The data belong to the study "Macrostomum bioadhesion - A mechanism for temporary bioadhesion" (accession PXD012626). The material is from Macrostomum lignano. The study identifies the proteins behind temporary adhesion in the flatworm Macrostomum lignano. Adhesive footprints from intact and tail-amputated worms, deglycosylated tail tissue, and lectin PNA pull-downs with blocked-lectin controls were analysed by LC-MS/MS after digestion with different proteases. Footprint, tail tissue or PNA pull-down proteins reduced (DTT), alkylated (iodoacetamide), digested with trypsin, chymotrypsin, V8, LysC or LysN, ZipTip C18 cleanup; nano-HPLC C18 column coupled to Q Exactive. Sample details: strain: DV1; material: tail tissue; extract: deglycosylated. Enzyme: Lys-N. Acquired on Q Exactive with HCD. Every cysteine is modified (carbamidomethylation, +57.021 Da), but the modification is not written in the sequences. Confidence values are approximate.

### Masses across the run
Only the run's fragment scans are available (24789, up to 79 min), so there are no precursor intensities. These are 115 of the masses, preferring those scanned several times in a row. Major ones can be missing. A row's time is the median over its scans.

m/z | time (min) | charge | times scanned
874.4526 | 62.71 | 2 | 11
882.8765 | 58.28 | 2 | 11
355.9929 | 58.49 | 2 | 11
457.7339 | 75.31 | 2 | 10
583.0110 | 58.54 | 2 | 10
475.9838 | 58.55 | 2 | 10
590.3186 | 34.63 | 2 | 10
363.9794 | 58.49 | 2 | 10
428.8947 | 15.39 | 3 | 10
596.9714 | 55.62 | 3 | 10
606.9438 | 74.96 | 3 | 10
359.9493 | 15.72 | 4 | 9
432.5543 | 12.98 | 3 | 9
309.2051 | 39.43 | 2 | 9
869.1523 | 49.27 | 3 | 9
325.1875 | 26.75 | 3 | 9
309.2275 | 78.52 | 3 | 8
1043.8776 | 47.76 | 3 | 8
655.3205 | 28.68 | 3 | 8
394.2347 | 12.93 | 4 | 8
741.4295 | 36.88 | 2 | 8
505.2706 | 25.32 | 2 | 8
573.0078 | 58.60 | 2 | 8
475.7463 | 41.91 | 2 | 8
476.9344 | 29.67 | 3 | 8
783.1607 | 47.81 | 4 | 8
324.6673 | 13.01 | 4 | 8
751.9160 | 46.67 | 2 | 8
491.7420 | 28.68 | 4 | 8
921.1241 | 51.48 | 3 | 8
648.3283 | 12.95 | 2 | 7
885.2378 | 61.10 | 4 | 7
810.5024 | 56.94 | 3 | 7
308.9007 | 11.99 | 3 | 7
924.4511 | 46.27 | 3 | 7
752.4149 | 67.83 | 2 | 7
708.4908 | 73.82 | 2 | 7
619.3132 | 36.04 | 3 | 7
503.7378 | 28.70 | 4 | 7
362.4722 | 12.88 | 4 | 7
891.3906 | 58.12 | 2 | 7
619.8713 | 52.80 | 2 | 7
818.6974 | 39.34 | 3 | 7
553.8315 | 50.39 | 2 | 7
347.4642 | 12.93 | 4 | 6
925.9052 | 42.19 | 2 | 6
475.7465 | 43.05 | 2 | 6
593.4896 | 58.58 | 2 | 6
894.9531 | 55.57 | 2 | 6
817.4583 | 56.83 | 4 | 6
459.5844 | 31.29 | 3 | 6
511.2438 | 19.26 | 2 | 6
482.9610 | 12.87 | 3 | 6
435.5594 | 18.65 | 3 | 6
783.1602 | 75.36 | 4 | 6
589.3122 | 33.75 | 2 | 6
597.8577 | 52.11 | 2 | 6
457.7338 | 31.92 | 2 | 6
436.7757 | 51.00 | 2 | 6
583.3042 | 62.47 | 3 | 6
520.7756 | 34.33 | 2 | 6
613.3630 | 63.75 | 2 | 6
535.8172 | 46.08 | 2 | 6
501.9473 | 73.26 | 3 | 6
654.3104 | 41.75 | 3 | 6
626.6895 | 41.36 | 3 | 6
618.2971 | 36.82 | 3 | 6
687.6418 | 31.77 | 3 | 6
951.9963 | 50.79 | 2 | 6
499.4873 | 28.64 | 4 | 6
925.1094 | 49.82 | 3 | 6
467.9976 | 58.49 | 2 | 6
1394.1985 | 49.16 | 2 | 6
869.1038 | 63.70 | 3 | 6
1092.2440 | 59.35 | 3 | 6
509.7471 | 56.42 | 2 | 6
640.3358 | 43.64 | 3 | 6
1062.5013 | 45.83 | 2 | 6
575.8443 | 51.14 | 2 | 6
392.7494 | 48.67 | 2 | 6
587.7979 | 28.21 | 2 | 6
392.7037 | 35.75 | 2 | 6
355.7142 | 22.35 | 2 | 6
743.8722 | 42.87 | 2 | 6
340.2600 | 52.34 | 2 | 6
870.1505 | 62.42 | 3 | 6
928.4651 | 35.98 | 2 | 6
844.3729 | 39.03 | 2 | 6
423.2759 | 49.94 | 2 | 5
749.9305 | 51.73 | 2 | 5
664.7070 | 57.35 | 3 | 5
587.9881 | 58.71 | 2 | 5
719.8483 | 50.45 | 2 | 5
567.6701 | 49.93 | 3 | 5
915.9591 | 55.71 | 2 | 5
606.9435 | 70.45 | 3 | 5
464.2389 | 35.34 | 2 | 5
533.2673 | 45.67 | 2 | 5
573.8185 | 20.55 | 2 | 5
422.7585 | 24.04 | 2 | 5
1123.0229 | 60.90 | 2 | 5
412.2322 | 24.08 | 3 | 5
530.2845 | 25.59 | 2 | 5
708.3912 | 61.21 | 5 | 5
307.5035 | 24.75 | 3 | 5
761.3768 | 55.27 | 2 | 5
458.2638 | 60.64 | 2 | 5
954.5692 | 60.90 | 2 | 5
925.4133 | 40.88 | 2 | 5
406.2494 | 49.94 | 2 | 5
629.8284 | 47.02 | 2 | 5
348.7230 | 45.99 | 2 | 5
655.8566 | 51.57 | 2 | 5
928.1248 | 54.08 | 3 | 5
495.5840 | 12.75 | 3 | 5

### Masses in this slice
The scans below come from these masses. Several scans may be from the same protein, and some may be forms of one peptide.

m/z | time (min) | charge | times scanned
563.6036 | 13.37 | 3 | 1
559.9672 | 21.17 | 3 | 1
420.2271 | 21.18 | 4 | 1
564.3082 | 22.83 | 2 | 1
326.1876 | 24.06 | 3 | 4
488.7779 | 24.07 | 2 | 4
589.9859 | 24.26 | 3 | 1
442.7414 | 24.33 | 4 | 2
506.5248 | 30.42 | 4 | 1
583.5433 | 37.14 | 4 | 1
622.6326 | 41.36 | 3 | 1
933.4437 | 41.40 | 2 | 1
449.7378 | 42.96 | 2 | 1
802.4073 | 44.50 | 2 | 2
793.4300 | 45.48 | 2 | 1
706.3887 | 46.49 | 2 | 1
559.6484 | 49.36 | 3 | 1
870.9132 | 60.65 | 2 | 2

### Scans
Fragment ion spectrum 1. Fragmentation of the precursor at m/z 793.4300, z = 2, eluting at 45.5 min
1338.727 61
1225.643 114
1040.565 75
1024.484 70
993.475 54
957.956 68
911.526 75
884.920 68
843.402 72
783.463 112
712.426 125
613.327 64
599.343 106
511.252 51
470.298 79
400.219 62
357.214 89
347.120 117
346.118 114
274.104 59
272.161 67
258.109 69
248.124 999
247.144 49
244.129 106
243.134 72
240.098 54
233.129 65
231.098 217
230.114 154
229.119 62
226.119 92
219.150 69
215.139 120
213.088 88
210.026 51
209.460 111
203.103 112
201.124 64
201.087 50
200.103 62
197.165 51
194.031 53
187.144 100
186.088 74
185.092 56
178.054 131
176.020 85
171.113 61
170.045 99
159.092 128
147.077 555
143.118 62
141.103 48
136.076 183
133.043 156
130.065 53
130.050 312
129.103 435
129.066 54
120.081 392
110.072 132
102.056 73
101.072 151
Putative peptide: KDLLELAQEQGITQ - near certain
From: a variant or close relative of EF-hand domain-containing protein (BOX15_Mlig030011g1, A0A267GV22)
Assigned peaks:
ion	m/z
y2	248.124
y1	147.077
y1-NH3	130.050
y2-NH3	231.098
y2-H2O	230.114
Q immonium	101.072
b6	712.426
internal IT	215.139
b11	1225.643
b7	783.463
b5	599.343
b2	244.129
internal IT-CO	187.144
b2-H2O	226.119
b3	357.214
b4	470.298
b8	911.526
b9	1040.565
internal QG	186.088
E immonium	102.056
internal LE	243.134
internal QE	258.109
internal GIT	272.161
internal DL-CO	201.124
b11²⁺	613.327
internal GI-CO	143.118
internal DL	229.119
internal AQ	200.103
y4-H2O	400.219
internal GI	171.113
b12	1338.727
y1-H2O	129.066
internal QE-H2O	240.098

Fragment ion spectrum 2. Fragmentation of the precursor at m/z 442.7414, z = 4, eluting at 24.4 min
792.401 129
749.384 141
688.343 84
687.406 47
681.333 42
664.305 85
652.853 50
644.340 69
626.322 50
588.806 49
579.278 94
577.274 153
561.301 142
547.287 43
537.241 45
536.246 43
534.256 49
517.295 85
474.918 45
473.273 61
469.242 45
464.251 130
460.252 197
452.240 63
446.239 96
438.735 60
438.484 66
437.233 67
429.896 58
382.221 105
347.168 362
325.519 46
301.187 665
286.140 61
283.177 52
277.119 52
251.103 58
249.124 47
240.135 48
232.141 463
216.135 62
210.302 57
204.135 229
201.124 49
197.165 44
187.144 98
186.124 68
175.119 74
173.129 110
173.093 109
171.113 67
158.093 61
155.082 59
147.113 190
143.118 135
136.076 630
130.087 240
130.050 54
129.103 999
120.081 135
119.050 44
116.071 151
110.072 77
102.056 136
Putative peptide: KFRASDSKVGIDYPGK - toss-up; or KFRASDSKVGLDYPGK - toss-up
The sequence fits with Ile and with Leu.
From: Protein virilizer (A0A1I8G339)
Assigned peaks (first sequence):
ion	m/z
y1-H2O	129.103
y3	301.187
Y immonium	136.076
y1-NH3	130.087
y2	204.135
y1	147.113
y7	749.384
F immonium	120.081
y4	464.251
b7	792.401
y4-H2O	446.239
y5	579.278
b6-NH3	688.343
b12-NH3²⁺	644.340
y2-H2O	186.124
p-NH3⁴⁺	438.484
b8-NH3²⁺	452.240
internal GID	286.140
p-NH3⁴⁺ isotope	438.735
y3-H2O	283.177
b12²⁺	652.853
y15³⁺	547.287

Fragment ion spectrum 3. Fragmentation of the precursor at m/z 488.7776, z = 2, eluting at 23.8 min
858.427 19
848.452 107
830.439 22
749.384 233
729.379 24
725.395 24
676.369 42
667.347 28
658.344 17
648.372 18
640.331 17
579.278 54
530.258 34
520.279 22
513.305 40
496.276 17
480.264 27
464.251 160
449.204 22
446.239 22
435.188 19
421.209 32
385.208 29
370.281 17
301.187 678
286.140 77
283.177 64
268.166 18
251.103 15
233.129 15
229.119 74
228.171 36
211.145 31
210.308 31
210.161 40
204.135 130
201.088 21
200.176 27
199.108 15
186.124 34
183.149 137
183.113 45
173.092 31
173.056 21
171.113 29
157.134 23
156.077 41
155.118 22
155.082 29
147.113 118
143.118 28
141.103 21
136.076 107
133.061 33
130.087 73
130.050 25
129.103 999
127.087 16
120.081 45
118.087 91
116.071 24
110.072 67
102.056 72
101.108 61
Putative peptide: KVGIDYPGK - toss-up; or KVGLDYPGK - toss-up
The sequence fits with Ile and with Leu.
From: Protein virilizer (A0A1I8G339)
Assigned peaks (first sequence):
ion	m/z
y1-H2O	129.103
y3	301.187
y7	749.384
y4	464.251
y2	204.135
y1	147.113
Y immonium	136.076
y8	848.452
internal GID	286.140
internal ID	229.119
y1-NH3	130.087
y3-H2O	283.177
a1	101.108
y5	579.278
b6	676.369
b5	513.305
b2-H2O	210.161
b2	228.171
y2-H2O	186.124
b2-NH3	211.145
internal VGID	385.208
internal GI	171.113
internal PG	155.082
internal GI-CO	143.118
a2	200.176
p-NH3²⁺	480.264
internal GIDY	449.204
b8	830.439
y4-H2O	446.239
a6	648.372
b3-NH3	268.166
b5-NH3	496.276
internal PG-CO	127.087

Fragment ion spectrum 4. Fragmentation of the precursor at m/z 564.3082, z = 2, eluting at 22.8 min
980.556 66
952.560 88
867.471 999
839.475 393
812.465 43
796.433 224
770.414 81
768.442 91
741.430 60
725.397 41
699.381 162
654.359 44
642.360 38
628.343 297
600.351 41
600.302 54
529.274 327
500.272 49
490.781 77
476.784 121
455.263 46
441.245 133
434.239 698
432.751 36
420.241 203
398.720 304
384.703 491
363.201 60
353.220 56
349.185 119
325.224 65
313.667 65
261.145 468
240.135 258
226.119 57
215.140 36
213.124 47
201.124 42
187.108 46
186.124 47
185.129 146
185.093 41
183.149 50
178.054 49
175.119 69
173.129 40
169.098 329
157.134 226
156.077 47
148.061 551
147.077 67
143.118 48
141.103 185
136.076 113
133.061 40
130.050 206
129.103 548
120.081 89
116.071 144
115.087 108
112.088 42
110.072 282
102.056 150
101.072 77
Putative peptide: KREDVPAAIE - near certain
From: Calpain catalytic domain-containing protein (A0A1I8IB90)
Assigned peaks:
ion	m/z
b8	867.471
b8²⁺	434.239
y1	148.061
y2	261.145
a8	839.475
internal PA	169.098
b4	529.274
b7²⁺	398.720
b5	628.343
internal PAA	240.135
internal AI-CO	157.134
b7	796.433
y1-H2O	130.050
internal PA-CO	141.103
E immonium	102.056
internal AI	185.129
a7	768.442
a9	952.560
b9²⁺	490.781
b9	980.556
b6²⁺	363.201
internal PAAI	353.220
y5	500.272
R-NH3 immonium	112.088
a5	600.351
b6	725.397

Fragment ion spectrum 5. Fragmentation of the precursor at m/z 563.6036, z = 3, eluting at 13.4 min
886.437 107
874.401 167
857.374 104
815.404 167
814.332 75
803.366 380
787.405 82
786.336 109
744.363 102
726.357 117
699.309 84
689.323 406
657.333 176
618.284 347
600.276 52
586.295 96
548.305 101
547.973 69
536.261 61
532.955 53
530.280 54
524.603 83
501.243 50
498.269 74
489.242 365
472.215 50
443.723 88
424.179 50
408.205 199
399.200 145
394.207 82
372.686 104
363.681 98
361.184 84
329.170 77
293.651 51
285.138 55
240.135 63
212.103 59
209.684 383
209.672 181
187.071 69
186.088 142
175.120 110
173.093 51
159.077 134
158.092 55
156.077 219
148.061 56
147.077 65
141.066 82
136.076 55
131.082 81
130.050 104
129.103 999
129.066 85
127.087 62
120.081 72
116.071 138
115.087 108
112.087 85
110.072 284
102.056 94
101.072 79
Putative peptide: KRDADASAANAEQRGE - near certain
From: Nucleolar protein 58 (BOX15_Mlig006334g1, A0A267GGX3)
Assigned peaks:
ion	m/z
y6	689.323
y7	803.366
y4	489.242
y5	618.284
b8²⁺	408.205
b6	657.333
y8	874.401
b8	815.404
b8-H2O²⁺	399.200
internal AN	186.088
internal AS	159.077
b7-H2O	726.357
y7-NH3	786.336
b9	886.437
b7²⁺	372.686
y1-H2O	130.050
y8-NH3	857.374
b7	744.363
b7-H2O²⁺	363.681
b5	586.295
E immonium	102.056
b9²⁺	443.723
R-NH3 immonium	112.087
y3	361.184
a8	787.405
internal AS-H2O	141.066
internal AS-CO	131.082
Q immonium	101.072
b6²⁺	329.170
y2-H2O	187.071
b11²⁺	536.261
y1	148.061
b5-NH3²⁺	285.138
internal AN-CO	158.092
y5-H2O	600.276
b5²⁺	293.651
y4-NH3	472.215

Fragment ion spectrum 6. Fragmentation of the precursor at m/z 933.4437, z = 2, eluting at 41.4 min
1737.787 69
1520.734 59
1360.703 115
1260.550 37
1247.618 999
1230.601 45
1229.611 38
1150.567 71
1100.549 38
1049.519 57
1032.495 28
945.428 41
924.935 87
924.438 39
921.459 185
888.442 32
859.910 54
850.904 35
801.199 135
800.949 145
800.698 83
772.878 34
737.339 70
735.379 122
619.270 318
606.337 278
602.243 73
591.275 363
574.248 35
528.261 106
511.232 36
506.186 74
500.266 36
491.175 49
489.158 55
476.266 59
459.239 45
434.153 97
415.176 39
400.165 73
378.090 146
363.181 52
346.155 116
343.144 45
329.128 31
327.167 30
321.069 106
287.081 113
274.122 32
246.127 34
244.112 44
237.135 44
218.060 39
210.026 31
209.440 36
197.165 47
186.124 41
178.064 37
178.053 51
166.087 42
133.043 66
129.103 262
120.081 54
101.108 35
Putative peptide: KGCCLPTQWEGRVGAF - near certain
From: Protein virilizer (A0A1I8G339)
Assigned peaks:
ion	m/z
y11	1247.618
a5	591.275
b5	619.270
y6	606.337
y8	921.459
internal GCC	378.090
y7	735.379
b3	346.155
y12	1360.703
internal CC	321.069
internal CCL	434.153
p-NH3²⁺	924.935
b4	506.186
b5-NH3	602.243
y10	1150.567
b12²⁺	737.339
y15	1737.787
C(cam) immonium	133.043
y13	1520.734
y9	1049.519
b4-NH3	489.158
F immonium	120.081
internal GCCL	491.175
y11-NH3	1230.601
y1	166.087
b2	186.124
b8	945.428
internal GC	218.060
p-H2O²⁺	924.438
y11-H2O	1229.611
b10	1260.550
b15²⁺	850.904
a1	101.108
internal CL-CO	246.127
internal CL	274.122
b3-NH3	329.128
internal PTQ	327.167
y9-NH3	1032.495

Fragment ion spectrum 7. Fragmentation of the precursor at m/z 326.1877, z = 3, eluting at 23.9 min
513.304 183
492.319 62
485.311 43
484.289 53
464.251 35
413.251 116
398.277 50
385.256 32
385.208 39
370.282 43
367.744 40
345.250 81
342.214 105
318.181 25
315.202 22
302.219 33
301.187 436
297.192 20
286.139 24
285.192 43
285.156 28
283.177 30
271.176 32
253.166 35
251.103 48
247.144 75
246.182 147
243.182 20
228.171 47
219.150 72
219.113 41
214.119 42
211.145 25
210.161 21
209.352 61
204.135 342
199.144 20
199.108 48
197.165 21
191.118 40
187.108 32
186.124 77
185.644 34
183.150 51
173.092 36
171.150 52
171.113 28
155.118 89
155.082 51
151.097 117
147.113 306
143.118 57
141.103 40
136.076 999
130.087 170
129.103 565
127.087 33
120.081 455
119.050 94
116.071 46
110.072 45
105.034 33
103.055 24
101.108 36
Putative peptide: KVGIDYPGK - toss-up; or KVGLDYPGK - toss-up
The sequence fits with Ile and with Leu.
From: Protein virilizer (A0A1I8G339)
Assigned peaks (first sequence):
ion	m/z
Y immonium	136.076
y1-H2O	129.103
y3	301.187
y2	204.135
y1	147.113
b5	513.304
y1-NH3	130.087
y3²⁺	151.097
y2-H2O	186.124
internal GI-CO	143.118
internal PG	155.082
b4	398.277
b2	228.171
b3	285.192
a4	370.282
a5	485.311
internal VGID	385.208
a1	101.108
y4	464.251
internal PG-CO	127.087
y2-NH3	187.108
y3-H2O	283.177
internal GI	171.113
b2-NH3	211.145
internal GID	286.139
b2-H2O	210.161

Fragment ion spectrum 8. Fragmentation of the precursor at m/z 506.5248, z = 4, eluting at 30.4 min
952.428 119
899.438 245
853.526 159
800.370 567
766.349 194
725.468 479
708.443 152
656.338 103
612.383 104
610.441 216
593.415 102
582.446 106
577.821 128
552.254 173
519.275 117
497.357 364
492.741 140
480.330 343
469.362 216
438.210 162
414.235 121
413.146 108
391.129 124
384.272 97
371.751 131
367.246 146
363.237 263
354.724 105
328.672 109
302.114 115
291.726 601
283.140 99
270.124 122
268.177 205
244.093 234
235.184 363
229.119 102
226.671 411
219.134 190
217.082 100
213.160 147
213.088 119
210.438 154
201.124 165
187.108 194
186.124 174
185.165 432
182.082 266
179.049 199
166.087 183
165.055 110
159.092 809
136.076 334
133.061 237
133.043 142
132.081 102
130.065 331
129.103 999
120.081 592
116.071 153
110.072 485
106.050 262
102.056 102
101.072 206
Putative peptide: KRVILDQWDVNHDGKIS - near certain
From: EF-hand domain-containing protein (BOX15_Mlig030011g1, A0A267GV22)
Assigned peaks:
ion	m/z
W immonium	159.092
H immonium	110.072
b6	725.468
b4	497.357
b4-NH3	480.330
b6²⁺	363.237
y1	106.050
b5	610.441
a4	469.362
Q immonium	101.072
b2-NH3	268.177
y2	219.134
y2-H2O	201.124
internal HDGK	438.210
b7	853.526
b6-NH3	708.443
b3-NH3	367.246
y9²⁺	492.741
b9²⁺	577.821
internal DGKI	414.235
y5	519.275
y6²⁺	328.672
a5	582.446
b6-NH3²⁺	354.724
y6	656.338
b5-NH3	593.415
b3	384.272

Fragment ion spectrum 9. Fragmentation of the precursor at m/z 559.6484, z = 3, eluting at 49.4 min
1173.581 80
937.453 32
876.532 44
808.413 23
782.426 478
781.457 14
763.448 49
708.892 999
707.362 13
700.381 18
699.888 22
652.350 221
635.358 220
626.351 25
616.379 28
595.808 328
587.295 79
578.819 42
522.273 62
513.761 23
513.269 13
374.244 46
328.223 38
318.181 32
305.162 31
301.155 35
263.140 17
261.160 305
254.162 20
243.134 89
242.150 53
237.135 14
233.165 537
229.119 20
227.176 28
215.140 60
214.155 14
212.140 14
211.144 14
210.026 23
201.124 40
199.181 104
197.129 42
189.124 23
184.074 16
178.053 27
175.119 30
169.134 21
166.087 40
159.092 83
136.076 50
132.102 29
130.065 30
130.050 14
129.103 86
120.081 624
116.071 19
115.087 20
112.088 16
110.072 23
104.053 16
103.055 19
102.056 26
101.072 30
Putative peptide: IFLIPRETAWQRF - near certain
From: FAS1 domain-containing protein (A0A1I8JED0)
Assigned peaks:
ion	m/z
y11²⁺	708.892
F immonium	120.081
a2	233.165
y12²⁺	782.426
y9²⁺	595.808
b2	261.160
y10²⁺	652.350
internal LI-CO	199.181
W immonium	159.092
y9-NH3	1173.581
y9-NH3²⁺	587.295
b3	374.244
y1	166.087
y7	937.453
y2-NH3	305.162
Q immonium	101.072
internal LI	227.176
E immonium	102.056
y6	808.413
y11-H2O²⁺	699.888
internal PR	254.162
y11-NH3²⁺	700.381
R-NH3 immonium	112.088
internal IP	211.144
y5	707.362

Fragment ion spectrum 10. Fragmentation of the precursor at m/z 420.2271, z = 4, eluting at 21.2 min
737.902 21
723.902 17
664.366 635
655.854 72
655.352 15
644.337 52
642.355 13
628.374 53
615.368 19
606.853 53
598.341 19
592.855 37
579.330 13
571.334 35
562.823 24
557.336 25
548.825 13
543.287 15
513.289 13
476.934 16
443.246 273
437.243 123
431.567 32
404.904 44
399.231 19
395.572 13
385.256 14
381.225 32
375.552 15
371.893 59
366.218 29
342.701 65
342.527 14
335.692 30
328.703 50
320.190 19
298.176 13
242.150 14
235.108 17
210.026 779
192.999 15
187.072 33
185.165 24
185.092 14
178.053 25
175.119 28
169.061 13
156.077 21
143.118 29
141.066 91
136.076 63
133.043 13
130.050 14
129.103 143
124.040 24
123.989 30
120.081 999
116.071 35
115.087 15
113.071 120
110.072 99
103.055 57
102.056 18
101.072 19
Putative peptide: KRVYHTRTVADFNA - very likely
From: Protein virilizer (A0A1I8G339)
Assigned peaks:
ion	m/z
F immonium	120.081
b11²⁺	664.366
b11³⁺	443.246
H immonium	110.072
b11-NH3²⁺	655.854
b5²⁺	342.701
Y immonium	136.076
b10²⁺	606.853
b10³⁺	404.904
b9²⁺	571.334
y2-NH3	187.072
b9³⁺	381.225
b9-NH3²⁺	562.823
b12²⁺	737.902
b10-NH3²⁺	598.341
b8-NH3²⁺	513.289

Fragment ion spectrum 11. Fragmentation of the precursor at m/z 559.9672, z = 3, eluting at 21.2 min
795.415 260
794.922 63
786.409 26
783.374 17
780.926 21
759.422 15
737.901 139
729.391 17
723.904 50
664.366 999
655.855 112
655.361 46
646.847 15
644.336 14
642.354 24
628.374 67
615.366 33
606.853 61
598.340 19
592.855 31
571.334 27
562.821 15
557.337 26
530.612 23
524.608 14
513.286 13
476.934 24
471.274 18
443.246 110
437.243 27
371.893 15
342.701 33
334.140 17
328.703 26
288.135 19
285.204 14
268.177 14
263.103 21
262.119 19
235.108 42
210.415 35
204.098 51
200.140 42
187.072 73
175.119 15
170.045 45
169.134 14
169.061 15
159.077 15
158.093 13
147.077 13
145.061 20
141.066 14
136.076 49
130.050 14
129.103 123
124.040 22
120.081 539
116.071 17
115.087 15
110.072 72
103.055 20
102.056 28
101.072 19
Same neutral mass as scan 10, in a different charge state and at about the same time. Shared peaks include that scan's b5²⁺, b9²⁺, b10²⁺, b11²⁺ and b12²⁺.
Putative peptide: KRVYHTRTVADFNA - near certain
From: Protein virilizer (A0A1I8G339)
Assigned peaks:
ion	m/z
b11²⁺	664.366
F immonium	120.081
b12²⁺	737.901
b11-NH3²⁺	655.855
y2-NH3	187.072
H immonium	110.072
b13²⁺	794.922
b10²⁺	606.853
y2	204.098
Y immonium	136.076
b11-H2O²⁺	655.361
internal DF-CO	235.108
b5²⁺	342.701
b9²⁺	571.334
b13-NH3²⁺	786.409
internal DF	263.103
b10-NH3²⁺	598.340
internal FN	262.119
b7²⁺	471.274
b12-NH3²⁺	729.391
y3-NH3	334.140
b9-NH3²⁺	562.821
b2-NH3	268.177
b2	285.204
b8-NH3²⁺	513.286

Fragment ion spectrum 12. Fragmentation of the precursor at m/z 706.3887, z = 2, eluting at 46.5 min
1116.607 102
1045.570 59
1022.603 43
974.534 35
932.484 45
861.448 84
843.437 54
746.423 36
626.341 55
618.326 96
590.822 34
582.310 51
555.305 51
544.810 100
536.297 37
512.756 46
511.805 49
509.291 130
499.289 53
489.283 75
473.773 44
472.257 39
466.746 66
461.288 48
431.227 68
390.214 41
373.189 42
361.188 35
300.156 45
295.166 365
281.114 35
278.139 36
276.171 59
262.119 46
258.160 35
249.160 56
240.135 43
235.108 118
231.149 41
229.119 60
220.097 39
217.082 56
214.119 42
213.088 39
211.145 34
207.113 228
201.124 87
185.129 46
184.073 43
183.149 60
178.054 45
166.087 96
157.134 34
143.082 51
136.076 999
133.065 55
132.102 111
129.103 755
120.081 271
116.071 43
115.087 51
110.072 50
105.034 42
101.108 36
Putative peptide: no peptide assigned
Some peaks fit a peptide that may have been co-isolated: KFNVEKDIAAYI (2+), giving y1 132.102, b2 276.171, y2 295.166, b3 390.214, b4 489.283, b5 618.326, b6 746.423, b7 861.448, b8 974.534, b9 1045.570, b10 1116.607

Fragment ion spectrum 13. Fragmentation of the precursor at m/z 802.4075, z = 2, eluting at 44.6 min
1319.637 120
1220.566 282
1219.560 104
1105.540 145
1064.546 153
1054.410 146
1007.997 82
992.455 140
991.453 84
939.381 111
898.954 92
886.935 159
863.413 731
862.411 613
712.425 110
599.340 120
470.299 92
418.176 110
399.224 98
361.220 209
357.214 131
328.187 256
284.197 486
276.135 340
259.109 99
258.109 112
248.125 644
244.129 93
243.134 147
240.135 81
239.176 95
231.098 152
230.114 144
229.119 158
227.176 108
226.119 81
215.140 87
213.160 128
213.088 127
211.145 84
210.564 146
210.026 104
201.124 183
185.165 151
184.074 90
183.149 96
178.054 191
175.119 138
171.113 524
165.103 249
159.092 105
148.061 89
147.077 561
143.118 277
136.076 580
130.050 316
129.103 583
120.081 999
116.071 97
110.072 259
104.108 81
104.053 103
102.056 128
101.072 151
Putative peptide: KDLLELAQEQGMTQ - near certain
From: EF-hand domain-containing protein (BOX15_Mlig030011g1, A0A267GV22)
Assigned peaks:
ion	m/z
y2	248.125
y1	147.077
y1-NH3	130.050
y2-NH3	231.098
Q immonium	101.072
y2-H2O	230.114
b3	357.214
E immonium	102.056
b5	599.340
y4-H2O	418.176
b6	712.425
M immonium	104.053
b2	244.129
b4	470.299
b2-H2O	226.119

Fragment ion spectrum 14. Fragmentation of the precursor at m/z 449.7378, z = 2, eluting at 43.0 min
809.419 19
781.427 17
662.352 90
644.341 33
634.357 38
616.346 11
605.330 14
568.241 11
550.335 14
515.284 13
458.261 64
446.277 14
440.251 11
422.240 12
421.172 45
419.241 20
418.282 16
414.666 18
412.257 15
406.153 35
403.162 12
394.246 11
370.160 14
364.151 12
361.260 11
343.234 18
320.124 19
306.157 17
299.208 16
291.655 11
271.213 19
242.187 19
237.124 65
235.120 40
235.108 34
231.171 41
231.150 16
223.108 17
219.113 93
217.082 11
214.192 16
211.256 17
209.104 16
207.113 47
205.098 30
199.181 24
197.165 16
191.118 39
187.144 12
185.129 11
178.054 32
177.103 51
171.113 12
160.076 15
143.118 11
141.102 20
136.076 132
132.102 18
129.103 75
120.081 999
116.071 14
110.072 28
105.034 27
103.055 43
Putative peptide: KLTDFGFA - very likely
From: non-specific serine/threonine protein kinase (A0A1I8HAR4)
Assigned peaks:
ion	m/z
F immonium	120.081
y2-H2O	219.113
b6	662.352
y2	237.124
b4	458.261
internal FG-CO	177.103
internal TDFG	421.172
a6	634.357
b6-H2O	644.341
internal FG	205.098
b2	242.187
b7	809.419
internal DFG	320.124
b3	343.234
a7	781.427
a2	214.192
b5	605.330
internal TDF	364.151
internal TD	217.082
b4-H2O	440.251

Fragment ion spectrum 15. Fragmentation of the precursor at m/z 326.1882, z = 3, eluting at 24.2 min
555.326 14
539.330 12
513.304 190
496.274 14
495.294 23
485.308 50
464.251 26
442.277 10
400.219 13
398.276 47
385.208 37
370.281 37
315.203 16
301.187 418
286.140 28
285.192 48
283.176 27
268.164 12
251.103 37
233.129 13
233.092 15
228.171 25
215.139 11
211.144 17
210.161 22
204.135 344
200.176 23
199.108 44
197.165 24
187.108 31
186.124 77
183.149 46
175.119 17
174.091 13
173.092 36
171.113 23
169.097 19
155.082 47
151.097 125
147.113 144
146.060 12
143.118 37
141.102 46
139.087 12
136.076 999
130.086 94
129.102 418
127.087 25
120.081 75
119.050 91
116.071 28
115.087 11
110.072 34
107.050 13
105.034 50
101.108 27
Putative peptide: KVGIDYPGK - toss-up; or KVGLDYPGK - toss-up
The sequence fits with Ile and with Leu.
From: Protein virilizer (A0A1I8G339)
Assigned peaks (first sequence):
ion	m/z
Y immonium	136.076
y3	301.187
y1-H2O	129.102
y2	204.135
b5	513.304
y1	147.113
y3²⁺	151.097
y1-NH3	130.086
y2-H2O	186.124
a5	485.308
b3	285.192
internal PG	155.082
b4	398.276
internal VGID	385.208
a4	370.281
internal GI-CO	143.118
y2-NH3	187.108
internal GID	286.140
a1	101.108
y3-H2O	283.176
y4	464.251
b2	228.171
internal PG-CO	127.087
internal GI	171.113
b5-H2O	495.294
a2	200.176
b2-H2O	210.161
b2-NH3	211.144
b5-NH3	496.274
b3-NH3	268.164

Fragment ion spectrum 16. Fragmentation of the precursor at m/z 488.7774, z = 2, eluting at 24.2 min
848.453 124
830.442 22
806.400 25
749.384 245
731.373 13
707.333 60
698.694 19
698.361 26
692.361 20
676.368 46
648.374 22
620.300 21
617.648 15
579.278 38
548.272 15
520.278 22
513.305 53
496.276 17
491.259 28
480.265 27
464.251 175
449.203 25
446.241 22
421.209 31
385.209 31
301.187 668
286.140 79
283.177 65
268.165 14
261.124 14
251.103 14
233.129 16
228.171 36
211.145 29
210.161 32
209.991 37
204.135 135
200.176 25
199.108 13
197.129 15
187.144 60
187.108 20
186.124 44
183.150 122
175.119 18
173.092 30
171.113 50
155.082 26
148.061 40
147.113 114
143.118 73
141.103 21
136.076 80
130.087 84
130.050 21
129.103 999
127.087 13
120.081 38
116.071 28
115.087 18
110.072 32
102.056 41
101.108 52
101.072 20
Putative peptide: KVGIDYPGK - toss-up; or KVGLDYPGK - toss-up
The sequence fits with Ile and with Leu.
From: Protein virilizer (A0A1I8G339)
Assigned peaks (first sequence):
ion	m/z
y1-H2O	129.103
y3	301.187
y7	749.384
y4	464.251
y2	204.135
y8	848.453
y1	147.113
y1-NH3	130.087
Y immonium	136.076
internal GID	286.140
internal GI-CO	143.118
y3-H2O	283.177
b5	513.305
a1	101.108
internal GI	171.113
b6	676.368
y2-H2O	186.124
y5	579.278
b2	228.171
b2-H2O	210.161
internal VGID	385.209
b2-NH3	211.145
p-NH3²⁺	480.265
internal PG	155.082
internal GIDY	449.203
a2	200.176
b8	830.442
y4-H2O	446.241
a6	648.374
y6	692.361
y2-NH3	187.108
b5-NH3	496.276
internal YP-CO	233.129
internal YP	261.124
b3-NH3	268.165
y7-H2O	731.373
internal PG-CO	127.087

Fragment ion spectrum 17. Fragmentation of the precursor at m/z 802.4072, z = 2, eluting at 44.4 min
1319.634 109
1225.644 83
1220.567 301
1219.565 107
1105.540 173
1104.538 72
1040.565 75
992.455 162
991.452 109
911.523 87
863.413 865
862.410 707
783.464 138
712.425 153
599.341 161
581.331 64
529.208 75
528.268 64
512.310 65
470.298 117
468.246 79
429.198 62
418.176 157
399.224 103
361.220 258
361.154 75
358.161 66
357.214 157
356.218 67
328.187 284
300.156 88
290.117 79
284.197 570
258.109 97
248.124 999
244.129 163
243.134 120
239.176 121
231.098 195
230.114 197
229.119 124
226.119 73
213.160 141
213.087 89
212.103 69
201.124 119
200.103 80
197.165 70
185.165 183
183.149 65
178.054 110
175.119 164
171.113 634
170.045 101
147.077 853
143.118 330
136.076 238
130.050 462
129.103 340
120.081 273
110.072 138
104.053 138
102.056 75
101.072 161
Same precursor as scan 13 and at about the same time. The peaks in common include scan 13's b2, b3, b4, b5, b6, y1 and y2.
Putative peptide: KDLLELAQEQGMTQ - near certain
From: EF-hand domain-containing protein (BOX15_Mlig030011g1, A0A267GV22)
Assigned peaks:
ion	m/z
y2	248.124
y1	147.077
y1-NH3	130.050
y2-H2O	230.114
y2-NH3	231.098
b2	244.129
b5	599.341
Q immonium	101.072
y4-H2O	418.176
b3	357.214
b6	712.425
b7	783.464
M immonium	104.053
b4	470.298
b8	911.523
b11	1225.644
internal GMT	290.117
b9	1040.565
y3-H2O	361.154
E immonium	102.056
b2-H2O	226.119
internal LLE	356.218
b5-H2O	581.331

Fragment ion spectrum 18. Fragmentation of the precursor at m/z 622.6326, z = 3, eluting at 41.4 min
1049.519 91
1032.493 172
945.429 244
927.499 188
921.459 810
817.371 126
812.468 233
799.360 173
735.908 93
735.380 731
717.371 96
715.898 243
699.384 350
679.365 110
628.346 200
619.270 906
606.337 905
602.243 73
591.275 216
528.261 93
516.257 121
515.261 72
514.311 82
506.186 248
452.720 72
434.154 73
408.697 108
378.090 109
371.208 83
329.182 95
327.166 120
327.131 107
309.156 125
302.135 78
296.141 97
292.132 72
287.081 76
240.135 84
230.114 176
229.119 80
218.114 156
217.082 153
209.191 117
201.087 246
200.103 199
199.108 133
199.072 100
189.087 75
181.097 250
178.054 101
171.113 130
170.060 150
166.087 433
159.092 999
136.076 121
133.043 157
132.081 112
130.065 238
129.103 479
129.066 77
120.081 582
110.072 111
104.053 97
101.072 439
Same neutral mass as scan 6, at another charge and at about the same time. Recurring here: scan 6's b4, b5, b8, y1, y6, y7, y8 and y9.
Putative peptide: KGCCLPTQWEGRVGAF - very likely
From: Protein virilizer (A0A1I8G339)
Assigned peaks:
ion	m/z
W immonium	159.092
b5	619.270
y6	606.337
y8	921.459
y7	735.380
F immonium	120.081
Q immonium	101.072
y1	166.087
internal PT-H2O	181.097
b4	506.186
b8	945.429
a5	591.275
internal TQ	230.114
b7-H2O	799.360
y9-NH3	1032.493
C(cam) immonium	133.043
internal PT	199.108
internal PT-CO	171.113
b7	817.371
internal PTQ-H2O	309.156
y9-H2O²⁺	516.257
internal PTQ	327.166
internal GCC	378.090
y7-H2O	717.371
y9	1049.519
internal GA	129.066
internal CCL	434.154
b5-NH3	602.243
y8-NH3²⁺	452.720

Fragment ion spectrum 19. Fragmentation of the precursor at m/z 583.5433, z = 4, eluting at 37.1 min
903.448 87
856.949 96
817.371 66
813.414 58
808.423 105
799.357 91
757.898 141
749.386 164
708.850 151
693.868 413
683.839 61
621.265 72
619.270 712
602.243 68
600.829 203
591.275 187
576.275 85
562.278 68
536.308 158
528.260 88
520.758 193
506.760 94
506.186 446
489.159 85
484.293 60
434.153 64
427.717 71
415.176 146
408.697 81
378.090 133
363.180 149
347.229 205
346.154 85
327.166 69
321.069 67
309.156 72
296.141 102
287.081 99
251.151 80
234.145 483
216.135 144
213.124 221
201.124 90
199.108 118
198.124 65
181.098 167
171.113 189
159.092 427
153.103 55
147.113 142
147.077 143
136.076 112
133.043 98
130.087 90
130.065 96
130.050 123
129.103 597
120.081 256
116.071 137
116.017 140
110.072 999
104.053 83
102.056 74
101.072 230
Compared with scan 18, the neutral mass is about 465.27 Da heavier. Shared peaks include scan 18's b4, b5 and b7.
Putative peptide: KGCCLPTQWEGRVGAFHISK - near certain
From: Protein virilizer (A0A1I8G339)
Assigned peaks:
ion	m/z
H immonium	110.072
b5	619.270
y1-H2O	129.103
y2	234.145
b4	506.186
W immonium	159.092
y12²⁺	693.868
F immonium	120.081
Q immonium	101.072
y3	347.229
y11²⁺	600.829
internal PT-CO	171.113
a5	591.275
internal PT-H2O	181.098
y13-NH3²⁺	749.386
y10²⁺	536.308
y2-H2O	216.135
y1	147.113
y13²⁺	757.898
internal GCC	378.090
internal PT	199.108
y14²⁺	808.423
C(cam) immonium	133.043
y15²⁺	856.949
b7-H2O	799.357
y1-NH3	130.087
internal IS	201.124
b4-NH3	489.159
b3	346.154
internal HI	251.151
E immonium	102.056
internal PTQ-H2O	309.156
internal PTQ	327.166
b5-NH3	602.243
internal CC	321.069
b7	817.371
internal CCL	434.153
y4	484.293

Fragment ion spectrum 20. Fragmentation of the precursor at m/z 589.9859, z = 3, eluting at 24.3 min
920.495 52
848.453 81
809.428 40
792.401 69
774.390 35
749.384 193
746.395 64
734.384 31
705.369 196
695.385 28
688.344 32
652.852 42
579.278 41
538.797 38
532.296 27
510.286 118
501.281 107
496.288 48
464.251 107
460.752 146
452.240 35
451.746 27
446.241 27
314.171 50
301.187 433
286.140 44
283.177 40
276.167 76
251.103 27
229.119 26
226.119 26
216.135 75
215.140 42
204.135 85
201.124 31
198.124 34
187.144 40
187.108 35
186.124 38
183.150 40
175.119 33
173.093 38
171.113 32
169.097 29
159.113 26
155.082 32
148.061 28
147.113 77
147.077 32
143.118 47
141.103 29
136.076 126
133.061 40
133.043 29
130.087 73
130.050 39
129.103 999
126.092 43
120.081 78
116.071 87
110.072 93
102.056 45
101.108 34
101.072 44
Putative peptide: KFRASDSKVGIDYPGK - toss-up; or KFRASDSKVGLDYPGK - toss-up
The sequence fits with Ile and with Leu.
From: Protein virilizer (A0A1I8G339)
Assigned peaks (first sequence):
ion	m/z
y1-H2O	129.103
y3	301.187
b6	705.369
y7	749.384
b8²⁺	460.752
Y immonium	136.076
b9²⁺	510.286
y4	464.251
b9-H2O²⁺	501.281
y2	204.135
y8	848.453
F immonium	120.081
y1	147.113
internal SK	216.135
y1-NH3	130.087
b7	792.401
b8	920.495
internal GI-CO	143.118
internal GID	286.140
b12²⁺	652.852
y5	579.278
y3-H2O	283.177
b10²⁺	538.797
y2-H2O	186.124
b8-NH3²⁺	452.240
y2-NH3	187.108
b7-H2O	774.390
internal SK-H2O	198.124
a1	101.108
b6-NH3	688.344
internal PG	155.082
internal GI	171.113
b13²⁺	734.384
internal ID-CO	201.124
b8-H2O²⁺	451.746
y4-H2O	446.241
y10²⁺	532.296
internal ID	229.119

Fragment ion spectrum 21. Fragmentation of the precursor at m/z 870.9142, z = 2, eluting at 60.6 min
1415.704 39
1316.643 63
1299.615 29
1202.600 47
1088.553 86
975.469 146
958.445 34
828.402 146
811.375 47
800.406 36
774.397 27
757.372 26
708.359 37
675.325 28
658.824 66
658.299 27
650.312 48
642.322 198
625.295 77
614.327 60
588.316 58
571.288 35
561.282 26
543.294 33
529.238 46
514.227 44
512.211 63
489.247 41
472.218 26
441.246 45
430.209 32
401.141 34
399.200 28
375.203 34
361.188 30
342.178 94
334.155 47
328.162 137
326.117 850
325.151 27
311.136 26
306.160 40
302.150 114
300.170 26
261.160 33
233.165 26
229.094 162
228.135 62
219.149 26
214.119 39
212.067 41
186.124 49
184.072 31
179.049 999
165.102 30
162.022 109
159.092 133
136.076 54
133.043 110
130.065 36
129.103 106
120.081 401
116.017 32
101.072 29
Putative peptide: KDGNNIWFLNNVFC - near certain
From: Calpain catalytic domain-containing protein (A0A1I8IB90)
Assigned peaks:
ion	m/z
y1	179.049
y2	326.117
F immonium	120.081
b6	642.322
internal NN	229.094
b8	975.469
b7	828.402
internal NNV	328.162
W immonium	159.092
C(cam) immonium	133.043
internal NNI	342.178
b9	1088.553
b6-NH3	625.295
b11²⁺	658.824
b11	1316.643
b5-NH3	512.211
internal NI	228.135
a6	614.327
internal NV-CO	186.124
b11-NH3²⁺	650.312
b7-NH3	811.375
internal WF	334.155
b10	1202.600
b5	529.238
internal LNNV	441.246
internal FLNN	489.247
internal WF-CO	306.160
internal NV	214.119
b12	1415.704
b12²⁺	708.359
a7	800.406
internal FLN	375.203
b8-NH3	958.445
internal DGNN	401.141
internal FL	261.160
internal NVF	361.188
b11-NH3	1299.615
internal GNNI	399.200
internal IW	300.170
internal NIWF	561.282
internal FL-CO	233.165

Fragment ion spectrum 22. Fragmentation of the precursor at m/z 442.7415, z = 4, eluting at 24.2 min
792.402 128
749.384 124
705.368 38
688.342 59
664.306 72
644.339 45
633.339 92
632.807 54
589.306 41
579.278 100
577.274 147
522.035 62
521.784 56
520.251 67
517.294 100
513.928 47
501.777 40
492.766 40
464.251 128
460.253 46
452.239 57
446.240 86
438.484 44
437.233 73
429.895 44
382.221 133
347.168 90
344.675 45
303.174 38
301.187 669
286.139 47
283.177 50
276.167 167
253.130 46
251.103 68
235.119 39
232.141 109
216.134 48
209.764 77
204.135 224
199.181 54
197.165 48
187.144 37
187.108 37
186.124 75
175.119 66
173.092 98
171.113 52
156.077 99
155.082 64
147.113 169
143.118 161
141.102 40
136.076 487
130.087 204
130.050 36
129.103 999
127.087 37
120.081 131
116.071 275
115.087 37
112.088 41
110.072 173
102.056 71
Putative peptide: KFRASDSKVGIDYPGK - toss-up; or KFRASDSKVGLDYPGK - toss-up
The sequence fits with Ile and with Leu.
From: Protein virilizer (A0A1I8G339)
Assigned peaks (first sequence):
ion	m/z
y1-H2O	129.103
y3	301.187
Y immonium	136.076
y2	204.135
y1-NH3	130.087
y1	147.113
internal GI-CO	143.118
F immonium	120.081
b7	792.402
y4	464.251
y7	749.384
y5	579.278
y4-H2O	446.240
y2-H2O	186.124
internal PG	155.082
b6-NH3	688.342
b8-NH3²⁺	452.239
internal GI	171.113
y3-H2O	283.177
internal SK	216.134
internal GID	286.139
b6-NH3²⁺	344.675
b12-NH3²⁺	644.339
p-NH3⁴⁺	438.484
R-NH3 immonium	112.088
b9-NH3²⁺	501.777
b6	705.368
internal PG-CO	127.087
y2-NH3	187.108

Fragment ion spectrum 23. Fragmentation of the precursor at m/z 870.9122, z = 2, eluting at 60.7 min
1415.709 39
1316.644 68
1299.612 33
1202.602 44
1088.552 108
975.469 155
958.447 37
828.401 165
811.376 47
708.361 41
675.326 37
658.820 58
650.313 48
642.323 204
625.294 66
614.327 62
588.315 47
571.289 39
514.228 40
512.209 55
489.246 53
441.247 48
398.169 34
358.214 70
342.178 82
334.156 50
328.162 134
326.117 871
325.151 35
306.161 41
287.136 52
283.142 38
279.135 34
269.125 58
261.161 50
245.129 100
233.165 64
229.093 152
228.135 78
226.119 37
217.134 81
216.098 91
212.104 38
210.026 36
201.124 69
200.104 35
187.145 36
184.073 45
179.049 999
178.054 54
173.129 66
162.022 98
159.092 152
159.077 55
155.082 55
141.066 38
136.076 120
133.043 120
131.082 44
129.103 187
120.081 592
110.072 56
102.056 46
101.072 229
Same precursor as scan 21 and at about the same time. Recurring here: scan 21's b9, b10, b11, b11²⁺, b12, b12²⁺, y1 and y2.
Putative peptide: KDGNNIWFLNNVFC - near certain
From: Calpain catalytic domain-containing protein (A0A1I8IB90)
Assigned peaks:
ion	m/z
y1	179.049
y2	326.117
F immonium	120.081
b6	642.323
b7	828.401
b8	975.469
W immonium	159.092
internal NN	229.093
internal NNV	328.162
C(cam) immonium	133.043
b9	1088.552
internal NNI	342.178
internal NI	228.135
b11	1316.644
b6-NH3	625.294
internal FL-CO	233.165
a6	614.327
b11²⁺	658.820
b5-NH3	512.209
internal FLNN	489.246
internal FL	261.161
internal WF	334.156
b11-NH3²⁺	650.313
internal LNNV	441.247
b7-NH3	811.376
b10	1202.602
b12²⁺	708.361
internal WF-CO	306.161
b12	1415.709
b3-H2O	283.142
b8-NH3	958.447
b2-H2O	226.119
b4-NH3	398.169
b11-NH3	1299.612

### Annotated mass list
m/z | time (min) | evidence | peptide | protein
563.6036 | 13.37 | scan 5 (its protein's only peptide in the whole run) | KRDADASAANAEQRGE | Nucleolar protein 58 (A0A267GGX3) (rests on one peptide)
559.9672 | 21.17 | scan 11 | KRVYHTRTVADFNA | Protein virilizer (A0A1I8G339)
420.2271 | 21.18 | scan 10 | KRVYHTRTVADFNA | Protein virilizer (A0A1I8G339)
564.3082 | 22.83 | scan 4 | KREDVPAAIE | Calpain catalytic domain-containing protein (A0A1I8IB90)
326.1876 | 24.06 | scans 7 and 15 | KVGIDYPGK (I or L uncertain) | Protein virilizer (A0A1I8G339)
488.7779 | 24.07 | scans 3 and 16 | KVGIDYPGK (I or L uncertain) | Protein virilizer (A0A1I8G339)
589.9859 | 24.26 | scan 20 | KFRASDSKVGIDYPGK (I or L uncertain) | Protein virilizer (A0A1I8G339)
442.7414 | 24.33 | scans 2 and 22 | KFRASDSKVGIDYPGK (I or L uncertain) | Protein virilizer (A0A1I8G339)
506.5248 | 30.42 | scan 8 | KRVILDQWDVNHDGKIS | EF-hand domain-containing protein (A0A267GV22)
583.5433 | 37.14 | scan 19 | KGCCLPTQWEGRVGAFHISK | Protein virilizer (A0A1I8G339)
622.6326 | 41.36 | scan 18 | KGCCLPTQWEGRVGAF | Protein virilizer (A0A1I8G339)
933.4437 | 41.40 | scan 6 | KGCCLPTQWEGRVGAF | Protein virilizer (A0A1I8G339)
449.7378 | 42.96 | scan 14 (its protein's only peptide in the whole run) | KLTDFGFA | non-specific serine/threonine protein kinase (A0A1I8HAR4) (rests on one peptide)
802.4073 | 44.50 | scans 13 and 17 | KDLLELAQEQGMTQ | EF-hand domain-containing protein (A0A267GV22)
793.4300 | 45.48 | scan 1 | KDLLELAQEQGITQ | a variant or close relative of EF-hand domain-containing protein (A0A267GV22)
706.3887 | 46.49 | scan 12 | unknown | -
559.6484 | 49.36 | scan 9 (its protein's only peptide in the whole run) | IFLIPRETAWQRF | FAS1 domain-containing protein (A0A1I8JED0) (rests on one peptide)
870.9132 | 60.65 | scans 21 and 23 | KDGNNIWFLNNVFC | Calpain catalytic domain-containing protein (A0A1I8IB90)

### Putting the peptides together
- Scans 1, 8, 13 and 17: 3 peptides of EF-hand domain-containing protein (BOX15_Mlig030011g1, A0A267GV22) or of its close relatives.
- Scans 2, 3, 6, 7, 10, 11, 15, 16, 18, 19, 20 and 22: 5 peptides of Protein virilizer (A0A1I8G339). These scans cover residues 35-54, 60-75 and 89-102 of its 325 residues.
- Scans 4, 21 and 23: 2 peptides of Calpain catalytic domain-containing protein (A0A1I8IB90). These scans cover residues 735-758 of its 2101 residues.